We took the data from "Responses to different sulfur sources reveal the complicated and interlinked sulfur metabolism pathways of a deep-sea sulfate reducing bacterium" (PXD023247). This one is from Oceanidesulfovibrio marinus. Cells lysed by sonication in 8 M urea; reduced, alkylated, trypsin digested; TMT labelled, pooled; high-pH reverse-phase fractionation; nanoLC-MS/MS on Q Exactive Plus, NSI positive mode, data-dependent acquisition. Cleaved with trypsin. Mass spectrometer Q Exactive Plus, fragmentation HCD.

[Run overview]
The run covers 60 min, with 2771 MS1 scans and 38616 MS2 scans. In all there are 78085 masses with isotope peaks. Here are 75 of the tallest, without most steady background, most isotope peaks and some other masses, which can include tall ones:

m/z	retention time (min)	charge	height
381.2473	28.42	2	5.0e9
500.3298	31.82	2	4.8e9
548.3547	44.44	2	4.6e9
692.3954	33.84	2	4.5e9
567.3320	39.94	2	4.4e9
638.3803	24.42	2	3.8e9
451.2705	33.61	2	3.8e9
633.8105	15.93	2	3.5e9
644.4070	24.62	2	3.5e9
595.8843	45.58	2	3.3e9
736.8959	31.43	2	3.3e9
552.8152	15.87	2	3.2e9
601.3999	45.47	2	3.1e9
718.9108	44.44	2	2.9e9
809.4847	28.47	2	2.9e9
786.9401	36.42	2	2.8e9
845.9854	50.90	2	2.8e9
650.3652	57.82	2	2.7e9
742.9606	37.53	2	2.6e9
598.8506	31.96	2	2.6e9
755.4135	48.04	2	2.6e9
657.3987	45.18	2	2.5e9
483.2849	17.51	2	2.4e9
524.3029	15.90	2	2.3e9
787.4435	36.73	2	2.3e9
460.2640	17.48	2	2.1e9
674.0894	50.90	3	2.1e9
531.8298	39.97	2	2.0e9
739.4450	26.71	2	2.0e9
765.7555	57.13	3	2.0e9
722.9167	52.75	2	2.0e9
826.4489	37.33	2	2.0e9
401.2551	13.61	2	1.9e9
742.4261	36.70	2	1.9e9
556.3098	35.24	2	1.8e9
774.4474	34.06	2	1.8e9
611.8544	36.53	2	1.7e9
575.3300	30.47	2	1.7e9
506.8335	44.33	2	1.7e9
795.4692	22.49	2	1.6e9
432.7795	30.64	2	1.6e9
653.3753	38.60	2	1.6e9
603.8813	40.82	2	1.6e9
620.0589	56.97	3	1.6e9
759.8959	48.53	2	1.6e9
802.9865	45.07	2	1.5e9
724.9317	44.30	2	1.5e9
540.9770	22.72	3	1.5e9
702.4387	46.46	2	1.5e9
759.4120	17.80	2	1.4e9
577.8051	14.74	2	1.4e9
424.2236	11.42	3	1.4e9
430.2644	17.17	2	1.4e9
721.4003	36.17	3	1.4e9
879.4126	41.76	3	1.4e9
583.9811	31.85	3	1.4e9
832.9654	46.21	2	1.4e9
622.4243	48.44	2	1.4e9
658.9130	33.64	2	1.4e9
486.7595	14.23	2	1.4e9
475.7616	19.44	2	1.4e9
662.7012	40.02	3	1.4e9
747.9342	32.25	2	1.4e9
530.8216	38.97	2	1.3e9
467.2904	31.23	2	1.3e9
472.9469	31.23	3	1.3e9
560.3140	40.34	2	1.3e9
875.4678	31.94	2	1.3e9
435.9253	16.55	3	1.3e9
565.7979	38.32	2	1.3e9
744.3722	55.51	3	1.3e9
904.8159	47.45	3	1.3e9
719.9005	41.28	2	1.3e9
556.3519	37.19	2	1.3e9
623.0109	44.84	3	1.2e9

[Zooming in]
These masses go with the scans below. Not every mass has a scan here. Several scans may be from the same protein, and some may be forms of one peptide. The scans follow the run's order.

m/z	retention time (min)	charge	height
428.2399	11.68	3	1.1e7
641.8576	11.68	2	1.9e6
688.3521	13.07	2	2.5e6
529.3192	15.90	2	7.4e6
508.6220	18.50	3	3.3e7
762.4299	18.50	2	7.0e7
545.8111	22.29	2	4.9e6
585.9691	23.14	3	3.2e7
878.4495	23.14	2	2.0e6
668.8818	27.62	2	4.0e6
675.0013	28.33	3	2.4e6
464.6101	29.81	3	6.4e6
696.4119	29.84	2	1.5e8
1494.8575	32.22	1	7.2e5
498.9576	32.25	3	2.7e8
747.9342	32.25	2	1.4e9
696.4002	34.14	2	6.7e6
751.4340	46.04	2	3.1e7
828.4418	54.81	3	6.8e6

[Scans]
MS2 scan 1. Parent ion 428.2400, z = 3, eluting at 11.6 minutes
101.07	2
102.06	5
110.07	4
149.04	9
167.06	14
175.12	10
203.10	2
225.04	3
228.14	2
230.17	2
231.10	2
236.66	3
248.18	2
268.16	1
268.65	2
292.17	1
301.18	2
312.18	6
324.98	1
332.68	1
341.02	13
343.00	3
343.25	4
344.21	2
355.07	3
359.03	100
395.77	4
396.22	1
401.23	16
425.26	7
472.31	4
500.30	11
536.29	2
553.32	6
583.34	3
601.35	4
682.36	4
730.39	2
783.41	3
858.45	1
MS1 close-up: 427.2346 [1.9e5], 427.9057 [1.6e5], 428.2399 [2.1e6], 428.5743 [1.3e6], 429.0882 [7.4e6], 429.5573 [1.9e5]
Peaks accounted for: 175.12 y1, 312.18 y2, 425.26 y3, 553.32 y4, 682.36 y5, 783.41 y6, 344.21 b1, 401.23 b2, 500.30 b3, 601.35 b4, 730.39 b5, 858.45 b6, 536.29 y4-NH3, 268.65 y4-NH3++, 332.68 y5-H2O++, 583.34 b4-H2O, 472.31 a3, 101.07 Q immonium, 102.06 E immonium, 110.07 H immonium, 230.17 tag ion
Proposed peptide: [TMT6plex]-NGVTEQLHR
Assignment confidence: near certain, 99%
From: CpsD/CapB family tyrosine-protein kinase (E8L03_01680, A0ABX6NAU7)

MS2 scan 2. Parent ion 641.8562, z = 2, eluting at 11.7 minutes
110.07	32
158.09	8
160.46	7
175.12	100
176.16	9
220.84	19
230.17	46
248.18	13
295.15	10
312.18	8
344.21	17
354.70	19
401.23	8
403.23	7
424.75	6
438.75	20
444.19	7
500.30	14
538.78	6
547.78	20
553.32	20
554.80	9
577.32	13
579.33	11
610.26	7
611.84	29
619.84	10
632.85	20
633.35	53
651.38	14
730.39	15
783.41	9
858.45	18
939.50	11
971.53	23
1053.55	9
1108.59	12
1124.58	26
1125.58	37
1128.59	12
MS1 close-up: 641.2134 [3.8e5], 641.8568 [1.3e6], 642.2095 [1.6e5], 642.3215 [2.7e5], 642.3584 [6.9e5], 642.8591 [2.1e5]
The same neutral mass as scan 1, in a different charge state and at about the same time. Shared peaks include scan 1's b2, b3, b5, b6, y1, y2, y4 and y6.
Peaks accounted for: 175.12 y1, 312.18 y2, 553.32 y4, 783.41 y6, 939.50 y8, 344.21 b1, 401.23 b2, 500.30 b3, 730.39 b5, 858.45 b6, 971.53 b7, 1108.59 b8, 554.80 b8++, 158.09 y1-NH3, 295.15 y2-NH3, 632.85 precursor-H2O++, 633.35 precursor-NH3++, 110.07 H immonium, 230.17 tag ion
Proposed peptide: [TMT6plex]-NGVTEQLHR
Assignment confidence: near certain, 99%
From: CpsD/CapB family tyrosine-protein kinase (E8L03_01680, A0ABX6NAU7)

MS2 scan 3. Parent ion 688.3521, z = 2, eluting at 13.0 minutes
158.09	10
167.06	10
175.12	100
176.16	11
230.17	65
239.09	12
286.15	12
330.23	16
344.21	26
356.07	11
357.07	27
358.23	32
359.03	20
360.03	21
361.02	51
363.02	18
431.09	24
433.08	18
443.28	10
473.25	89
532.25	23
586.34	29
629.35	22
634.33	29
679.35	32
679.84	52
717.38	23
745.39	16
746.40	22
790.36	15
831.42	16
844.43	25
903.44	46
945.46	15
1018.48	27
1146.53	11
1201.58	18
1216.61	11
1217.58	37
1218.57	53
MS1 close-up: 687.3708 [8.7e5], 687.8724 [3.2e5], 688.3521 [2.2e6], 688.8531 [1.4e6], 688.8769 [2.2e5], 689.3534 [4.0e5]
Peaks accounted for: 175.12 y1, 790.36 y6, 903.44 y7, 1018.48 y8, 358.23 b1, 473.25 b2, 586.34 b3, 717.38 b4, 831.42 b5, 945.46 b6, 1201.58 b8, 158.09 y1-NH3, 286.15 y2-NH3, 330.23 a1, 679.35 precursor-H2O++, 679.84 precursor-NH3++, 230.17 tag ion
Proposed peptide: [TMT6plex]-QDIMNNQQR
Assignment confidence: near certain, 99%
From: OmpH family outer membrane protein (E8L03_09855, A0ABX6NF63)

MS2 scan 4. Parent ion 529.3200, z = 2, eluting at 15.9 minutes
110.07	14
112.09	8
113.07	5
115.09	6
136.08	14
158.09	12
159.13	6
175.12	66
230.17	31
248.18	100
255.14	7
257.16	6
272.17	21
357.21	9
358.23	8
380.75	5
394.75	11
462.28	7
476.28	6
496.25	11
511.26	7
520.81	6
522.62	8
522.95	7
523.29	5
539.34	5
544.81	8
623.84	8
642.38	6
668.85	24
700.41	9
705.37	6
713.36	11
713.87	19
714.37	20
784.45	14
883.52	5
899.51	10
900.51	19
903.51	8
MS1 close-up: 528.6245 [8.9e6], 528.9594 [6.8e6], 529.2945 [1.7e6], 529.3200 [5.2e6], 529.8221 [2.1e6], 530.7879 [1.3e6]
Peaks accounted for: 175.12 y1, 700.41 y7, 358.23 b1, 642.38 b4, 784.45 b6, 883.52 b7, 158.09 y1-NH3, 257.16 y2-NH3, 520.81 precursor-NH3++, 112.09 R-NH3 immonium, 230.17 tag ion
Proposed peptide: [TMT6plex]-QGLNAAVR
Assignment confidence: very likely, 95%
From: ATP synthase subunit b (atpF, A0ABX6NM59)

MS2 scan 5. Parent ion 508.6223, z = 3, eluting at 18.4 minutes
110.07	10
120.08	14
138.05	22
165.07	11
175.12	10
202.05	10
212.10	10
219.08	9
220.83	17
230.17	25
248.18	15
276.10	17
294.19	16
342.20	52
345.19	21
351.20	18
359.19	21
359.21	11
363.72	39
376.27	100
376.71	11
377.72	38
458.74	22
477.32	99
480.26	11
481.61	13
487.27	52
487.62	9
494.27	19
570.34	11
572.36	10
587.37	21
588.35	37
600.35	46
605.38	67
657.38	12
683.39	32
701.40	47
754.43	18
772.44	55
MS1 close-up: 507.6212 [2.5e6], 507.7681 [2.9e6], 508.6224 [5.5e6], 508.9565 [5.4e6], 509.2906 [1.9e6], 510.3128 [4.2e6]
Peaks accounted for: 376.27 y1, 477.32 y2, 605.38 y3, 376.71 y4++, 359.21 b1, 487.27 b2, 600.35 b3, 701.40 b4, 772.44 b5, 587.37 y3-H2O, 588.35 y3-NH3, 294.19 y3-H2O++, 683.39 b4-H2O, 754.43 b5-H2O, 572.36 a3, 219.08 int. AM[Oxidation], 276.10 int. M[Oxidation]Q, 230.17 tag ion
Proposed peptide: [TMT6plex]-EQLTAM[Oxidation]QTK[TMT6plex]
Assignment confidence: near certain, 99%
From: OmpH family outer membrane protein (E8L03_09855, A0ABX6NF63)

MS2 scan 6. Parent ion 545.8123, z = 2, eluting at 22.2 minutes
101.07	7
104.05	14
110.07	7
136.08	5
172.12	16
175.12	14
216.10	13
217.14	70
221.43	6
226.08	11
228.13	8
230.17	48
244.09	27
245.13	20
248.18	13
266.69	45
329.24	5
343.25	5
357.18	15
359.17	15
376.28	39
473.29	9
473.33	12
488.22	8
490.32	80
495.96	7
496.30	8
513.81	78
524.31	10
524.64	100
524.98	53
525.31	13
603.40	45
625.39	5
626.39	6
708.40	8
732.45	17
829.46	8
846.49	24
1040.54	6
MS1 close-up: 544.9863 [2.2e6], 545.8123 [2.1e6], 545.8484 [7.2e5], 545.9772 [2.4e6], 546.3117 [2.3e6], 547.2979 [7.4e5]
Peaks accounted for: 376.28 y1, 490.32 y2, 603.40 y3, 732.45 y4, 846.49 y5, 245.13 b2, 359.17 b3, 488.22 b4, 473.29 y2-NH3, 829.46 y5-NH3, 217.14 a2, 357.18 int. LNE, 104.05 M immonium, 230.17 tag ion
Proposed peptide: MLNELNK[TMT6plex]
Assignment confidence: near certain, 99%
From: OmpH family outer membrane protein (E8L03_09855, A0ABX6NF63)

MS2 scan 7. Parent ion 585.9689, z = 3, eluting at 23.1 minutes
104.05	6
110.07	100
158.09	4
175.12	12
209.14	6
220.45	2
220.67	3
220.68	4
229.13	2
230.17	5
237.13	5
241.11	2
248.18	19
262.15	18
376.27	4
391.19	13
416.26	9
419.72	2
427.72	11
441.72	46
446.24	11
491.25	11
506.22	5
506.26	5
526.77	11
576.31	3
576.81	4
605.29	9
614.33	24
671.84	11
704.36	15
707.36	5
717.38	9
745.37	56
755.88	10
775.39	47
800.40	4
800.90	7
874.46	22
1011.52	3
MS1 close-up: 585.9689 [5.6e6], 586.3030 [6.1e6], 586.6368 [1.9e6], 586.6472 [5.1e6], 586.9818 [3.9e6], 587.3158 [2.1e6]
Peaks accounted for: 175.12 y1, 262.15 y2, 391.19 y3, 506.22 y4, 605.29 y5, 704.36 y6, 775.39 y7, 874.46 y8, 1011.52 y9, 506.26 y9++, 446.24 b2, 614.33 b4, 745.37 b5, 441.72 b6++, 491.25 b7++, 526.77 b8++, 576.31 b9++, 158.09 y1-NH3, 717.38 a5, 209.14 int. HV-CO, 237.13 int. HV, 104.05 M immonium, 110.07 H immonium, 230.17 tag ion, 576.81 b9++ M+1
Proposed peptide: [TMT6plex]-SEPAMHVAVVDESR
Assignment confidence: near certain, 99%
From: OmpH family outer membrane protein (E8L03_09855, A0ABX6NF63)

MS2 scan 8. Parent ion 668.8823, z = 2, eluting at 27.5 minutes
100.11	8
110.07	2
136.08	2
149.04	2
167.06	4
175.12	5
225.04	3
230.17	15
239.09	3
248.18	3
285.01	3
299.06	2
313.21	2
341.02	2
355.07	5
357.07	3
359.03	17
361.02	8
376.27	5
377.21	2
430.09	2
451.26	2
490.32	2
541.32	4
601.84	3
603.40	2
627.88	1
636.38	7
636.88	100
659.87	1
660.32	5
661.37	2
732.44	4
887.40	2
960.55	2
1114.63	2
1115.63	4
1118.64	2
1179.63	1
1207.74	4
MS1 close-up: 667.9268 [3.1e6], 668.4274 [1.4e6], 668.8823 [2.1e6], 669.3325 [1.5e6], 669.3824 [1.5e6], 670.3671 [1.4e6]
Compared with scan 6, this peptide measures about 246.14 Da heavier. Shared peaks include scan 6's y1, y2, y3 and y4.
Peaks accounted for: 376.27 y1, 490.32 y2, 603.40 y3, 732.44 y4, 960.55 y6, 377.21 b1, 541.32 b3-CH4SO, 636.88 precursor-CH4SO++, 659.87 precursor-H2O++, 230.17 tag ion
Proposed peptide: [TMT6plex]-M[Oxidation]LN[Deamidated]ELNK[TMT6plex]
Assignment confidence: very likely, 85%
Could also be: anything else (long shot, 15%)
From: OmpH family outer membrane protein (E8L03_09855, A0ABX6NF63)

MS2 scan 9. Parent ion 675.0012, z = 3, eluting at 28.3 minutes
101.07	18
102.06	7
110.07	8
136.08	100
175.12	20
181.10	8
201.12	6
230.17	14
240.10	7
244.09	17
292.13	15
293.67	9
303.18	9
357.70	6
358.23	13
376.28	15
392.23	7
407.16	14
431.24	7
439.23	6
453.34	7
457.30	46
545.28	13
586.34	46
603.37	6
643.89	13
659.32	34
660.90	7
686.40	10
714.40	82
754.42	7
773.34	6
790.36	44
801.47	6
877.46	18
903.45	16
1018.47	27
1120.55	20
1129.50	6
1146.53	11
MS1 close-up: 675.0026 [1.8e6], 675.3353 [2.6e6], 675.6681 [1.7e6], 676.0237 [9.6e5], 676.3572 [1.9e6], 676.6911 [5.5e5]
Compared with scan 3, the neutral mass is about 647.29 Da heavier. Recurring here: scan 3's y1, y6, y7 and y8. Moved by the same mass: that scan's b2 to 1120.55 (b8 here).
Peaks accounted for: 175.12 y1, 303.18 y2, 431.24 y3, 545.28 y4, 659.32 y5, 790.36 y6, 903.45 y7, 1018.47 y8, 1146.53 y9, 358.23 b2, 457.30 b3, 586.34 b4, 714.40 b5, 877.46 b6, 1120.55 b8, 773.34 y6-NH3, 1129.50 y9-NH3, 686.40 a5, 244.09 int. QD, 292.13 int. QY, 407.16 int. YQD, 101.07 Q immonium, 136.08 Y immonium, 230.17 tag ion
Proposed peptide: [TMT6plex]-GAVQ[Deamidated]QYQDIMNNQQR
Assignment confidence: near certain, 99%
From: OmpH family outer membrane protein (E8L03_09855, A0ABX6NF63)

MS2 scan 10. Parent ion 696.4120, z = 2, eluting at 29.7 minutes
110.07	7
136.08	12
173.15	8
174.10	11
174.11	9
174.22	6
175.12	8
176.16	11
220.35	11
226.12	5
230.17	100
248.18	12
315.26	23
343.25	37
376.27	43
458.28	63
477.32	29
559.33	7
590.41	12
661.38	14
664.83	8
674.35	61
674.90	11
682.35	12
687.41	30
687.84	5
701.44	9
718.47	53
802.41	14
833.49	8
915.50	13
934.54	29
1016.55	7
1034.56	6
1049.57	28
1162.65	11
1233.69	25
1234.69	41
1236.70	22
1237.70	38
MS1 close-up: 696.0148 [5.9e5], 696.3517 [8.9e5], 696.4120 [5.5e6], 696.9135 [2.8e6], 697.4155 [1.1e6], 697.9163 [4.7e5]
Peaks accounted for: 376.27 y1, 477.32 y2, 590.41 y3, 718.47 y4, 833.49 y5, 934.54 y6, 1049.57 y7, 343.25 b1, 458.28 b2, 559.33 b3, 674.35 b4, 802.41 b5, 915.50 b6, 1016.55 b7, 701.44 y4-NH3, 315.26 a1, 687.41 precursor-H2O++, 230.17 tag ion
Proposed peptide: [TMT6plex]-IDTDQLTK[TMT6plex]
Assignment confidence: near certain, 99%
From: Penicillin-binding protein activator LpoB (lpoB, A0A6P1ZD18)

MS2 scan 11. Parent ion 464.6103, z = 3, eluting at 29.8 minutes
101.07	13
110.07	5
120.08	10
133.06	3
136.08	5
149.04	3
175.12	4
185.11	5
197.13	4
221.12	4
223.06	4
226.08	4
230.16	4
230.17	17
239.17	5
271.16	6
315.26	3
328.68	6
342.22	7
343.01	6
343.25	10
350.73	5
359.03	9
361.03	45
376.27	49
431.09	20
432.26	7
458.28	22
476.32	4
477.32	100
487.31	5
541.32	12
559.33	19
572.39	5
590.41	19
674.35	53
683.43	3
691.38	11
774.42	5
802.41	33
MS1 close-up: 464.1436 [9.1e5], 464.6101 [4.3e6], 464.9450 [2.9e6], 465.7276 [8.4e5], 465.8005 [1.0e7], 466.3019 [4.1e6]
The same neutral mass as scan 10, at another charge and at about the same time. Shared peaks include scan 10's b1, b2, b3, b4, b5, y1, y2 and y3.
Peaks accounted for: 376.27 y1, 477.32 y2, 239.17 y2++, 590.41 y3, 343.25 b1, 458.28 b2, 559.33 b3, 674.35 b4, 802.41 b5, 230.16 y2-H2O++, 572.39 y3-H2O, 350.73 y4-H2O++, 541.32 b3-H2O, 315.26 a1, 774.42 a5, 101.07 Q immonium, 230.17 tag ion
Proposed peptide: [TMT6plex]-IDTDQLTK[TMT6plex]
Assignment confidence: near certain, 99%
From: Penicillin-binding protein activator LpoB (lpoB, A0A6P1ZD18)

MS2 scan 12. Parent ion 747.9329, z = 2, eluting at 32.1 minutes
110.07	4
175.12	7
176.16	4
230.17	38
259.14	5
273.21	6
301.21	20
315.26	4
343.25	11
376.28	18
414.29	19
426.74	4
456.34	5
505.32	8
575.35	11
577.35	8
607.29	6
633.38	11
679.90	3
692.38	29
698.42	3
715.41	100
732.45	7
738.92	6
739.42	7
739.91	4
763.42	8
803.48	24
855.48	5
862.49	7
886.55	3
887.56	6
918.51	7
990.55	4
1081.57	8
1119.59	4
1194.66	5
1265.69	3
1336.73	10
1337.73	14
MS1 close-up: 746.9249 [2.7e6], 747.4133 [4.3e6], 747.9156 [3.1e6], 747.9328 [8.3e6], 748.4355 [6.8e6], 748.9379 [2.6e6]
Peaks accounted for: 376.28 y1, 505.32 y2, 633.38 y3, 732.45 y4, 803.48 y5, 918.51 y6, 1081.57 y7, 1194.66 y8, 301.21 b1, 414.29 b2, 577.35 b3, 692.38 b4, 763.42 b5, 862.49 b6, 990.55 b7, 1119.59 b8, 715.41 y4-NH3, 273.21 a1, 738.92 precursor-H2O++, 739.42 precursor-NH3++, 230.17 tag ion
Proposed peptide: [TMT6plex]-ALYDAVQEK[TMT6plex]
Assignment confidence: near certain, 99%
From: OmpH family outer membrane protein (E8L03_09855, A0ABX6NF63)

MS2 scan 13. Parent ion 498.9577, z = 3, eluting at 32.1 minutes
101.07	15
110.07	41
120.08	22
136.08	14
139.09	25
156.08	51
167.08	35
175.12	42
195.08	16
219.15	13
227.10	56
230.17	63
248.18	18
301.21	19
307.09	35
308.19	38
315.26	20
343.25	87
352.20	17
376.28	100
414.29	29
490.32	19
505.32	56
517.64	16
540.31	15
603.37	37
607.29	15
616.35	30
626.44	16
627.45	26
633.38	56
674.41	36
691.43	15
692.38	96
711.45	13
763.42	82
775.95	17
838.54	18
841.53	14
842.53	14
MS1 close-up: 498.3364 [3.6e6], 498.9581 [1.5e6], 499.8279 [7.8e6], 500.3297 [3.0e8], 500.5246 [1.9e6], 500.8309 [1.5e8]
The same neutral mass as scan 12, at another charge and at about the same time. Recurring here: that scan's b1, b2, b4, b5, y1, y2 and y3.
Peaks accounted for: 376.28 y1, 505.32 y2, 633.38 y3, 301.21 b1, 414.29 b2, 692.38 b4, 763.42 b5, 616.35 y3-NH3, 308.19 y3-H2O++, 101.07 Q immonium, 136.08 Y immonium, 230.17 tag ion
Proposed peptide: [TMT6plex]-ALYDAVQEK[TMT6plex]
Assignment confidence: near certain, 99%
From: OmpH family outer membrane protein (E8L03_09855, A0ABX6NF63)

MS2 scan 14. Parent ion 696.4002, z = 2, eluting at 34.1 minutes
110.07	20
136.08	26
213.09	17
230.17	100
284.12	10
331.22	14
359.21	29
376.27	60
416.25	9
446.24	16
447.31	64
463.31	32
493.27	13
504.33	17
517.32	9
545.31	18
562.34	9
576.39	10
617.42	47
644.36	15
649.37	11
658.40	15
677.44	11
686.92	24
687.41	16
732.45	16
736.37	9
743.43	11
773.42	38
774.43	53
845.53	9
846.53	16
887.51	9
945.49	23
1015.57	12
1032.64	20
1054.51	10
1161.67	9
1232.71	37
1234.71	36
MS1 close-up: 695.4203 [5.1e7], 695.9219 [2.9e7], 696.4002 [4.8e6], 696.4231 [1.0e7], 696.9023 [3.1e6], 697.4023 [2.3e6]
Peaks accounted for: 376.27 y1, 447.31 y2, 562.34 y3, 649.37 y4, 416.25 b1, 644.36 b3, 743.43 b4, 945.49 b6, 545.31 y3-NH3, 230.17 tag ion
Proposed peptide: [TMT6plex]-WEVVSN[Deamidated]AK[TMT6plex]
Assignment confidence: near certain, 99%
From: CpsD/CapB family tyrosine-protein kinase (E8L03_01680, A0ABX6NAU7)

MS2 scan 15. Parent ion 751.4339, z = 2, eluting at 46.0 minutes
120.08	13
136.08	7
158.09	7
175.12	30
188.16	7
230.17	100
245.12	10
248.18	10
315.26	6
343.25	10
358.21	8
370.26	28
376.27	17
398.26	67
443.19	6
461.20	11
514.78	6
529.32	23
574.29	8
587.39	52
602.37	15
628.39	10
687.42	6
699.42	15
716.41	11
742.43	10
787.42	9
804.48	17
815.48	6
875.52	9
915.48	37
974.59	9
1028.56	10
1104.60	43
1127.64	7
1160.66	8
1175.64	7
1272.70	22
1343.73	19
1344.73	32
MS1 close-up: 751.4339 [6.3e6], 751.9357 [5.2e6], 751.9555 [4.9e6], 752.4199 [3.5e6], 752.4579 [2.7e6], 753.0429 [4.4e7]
Peaks accounted for: 175.12 y1, 587.39 y5, 1104.60 y10, 1175.64 y11, 398.26 b2, 915.48 b7, 1028.56 b8, 1127.64 b9, 158.09 y1-NH3, 245.12 y2-NH3, 358.21 y3-NH3, 370.26 a2, 742.43 precursor-H2O++, 120.08 F immonium, 230.17 tag ion
Proposed peptide: [TMT6plex]-PAPGFTDLVLSR
Assignment confidence: near certain, 99%
From: CpsD/CapB family tyrosine-protein kinase (E8L03_01680, A0ABX6NAU7)

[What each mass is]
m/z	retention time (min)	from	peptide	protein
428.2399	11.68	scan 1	[TMT6plex]-NGVTEQLHR	CpsD/CapB family tyrosine-protein kinase (A0ABX6NAU7)
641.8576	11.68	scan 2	[TMT6plex]-NGVTEQLHR	CpsD/CapB family tyrosine-protein kinase (A0ABX6NAU7)
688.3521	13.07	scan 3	[TMT6plex]-QDIMNNQQR	OmpH family outer membrane protein (A0ABX6NF63)
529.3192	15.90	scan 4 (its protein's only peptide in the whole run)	[TMT6plex]-QGLNAAVR	atpF (rests on one peptide)
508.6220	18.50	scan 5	[TMT6plex]-EQLTAM[Oxidation]QTK[TMT6plex]	OmpH family outer membrane protein (A0ABX6NF63)
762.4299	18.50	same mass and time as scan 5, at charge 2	[TMT6plex]-EQLTAM[Oxidation]QTK[TMT6plex]	OmpH family outer membrane protein (A0ABX6NF63)
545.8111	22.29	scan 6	MLNELNK[TMT6plex]	OmpH family outer membrane protein (A0ABX6NF63)
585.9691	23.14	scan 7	[TMT6plex]-SEPAMHVAVVDESR	OmpH family outer membrane protein (A0ABX6NF63)
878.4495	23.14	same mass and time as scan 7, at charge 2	[TMT6plex]-SEPAMHVAVVDESR	OmpH family outer membrane protein (A0ABX6NF63)
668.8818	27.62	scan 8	[TMT6plex]-M[Oxidation]LN[Deamidated]ELNK[TMT6plex]	OmpH family outer membrane protein (A0ABX6NF63)
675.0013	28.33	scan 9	[TMT6plex]-GAVQ[Deamidated]QYQDIMNNQQR	OmpH family outer membrane protein (A0ABX6NF63)
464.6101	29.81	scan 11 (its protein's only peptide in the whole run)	[TMT6plex]-IDTDQLTK[TMT6plex]	lpoB (rests on one peptide)
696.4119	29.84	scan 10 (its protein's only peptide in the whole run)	[TMT6plex]-IDTDQLTK[TMT6plex]	lpoB (rests on one peptide)
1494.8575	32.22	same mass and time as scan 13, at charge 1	[TMT6plex]-ALYDAVQEK[TMT6plex]	OmpH family outer membrane protein (A0ABX6NF63)
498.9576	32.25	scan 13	[TMT6plex]-ALYDAVQEK[TMT6plex]	OmpH family outer membrane protein (A0ABX6NF63)
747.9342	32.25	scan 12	[TMT6plex]-ALYDAVQEK[TMT6plex]	OmpH family outer membrane protein (A0ABX6NF63)
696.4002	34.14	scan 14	[TMT6plex]-WEVVSN[Deamidated]AK[TMT6plex]	CpsD/CapB family tyrosine-protein kinase (A0ABX6NAU7)
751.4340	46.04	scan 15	[TMT6plex]-PAPGFTDLVLSR	CpsD/CapB family tyrosine-protein kinase (A0ABX6NAU7)
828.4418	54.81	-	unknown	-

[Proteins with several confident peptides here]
- Scans 1, 2, 14 and 15: 3 peptides of CpsD/CapB family tyrosine-protein kinase (E8L03_01680, A0ABX6NAU7). These scans cover residues 21-29, 97-108 and 192-199 of its 229 residues.
- Scans 3, 5, 6, 7, 8, 9, 12 and 13: 6 peptides of OmpH family outer membrane protein (E8L03_09855, A0ABX6NF63). These scans cover residues 89-102, 116-122, 126-134 and 148-171 of its 282 residues.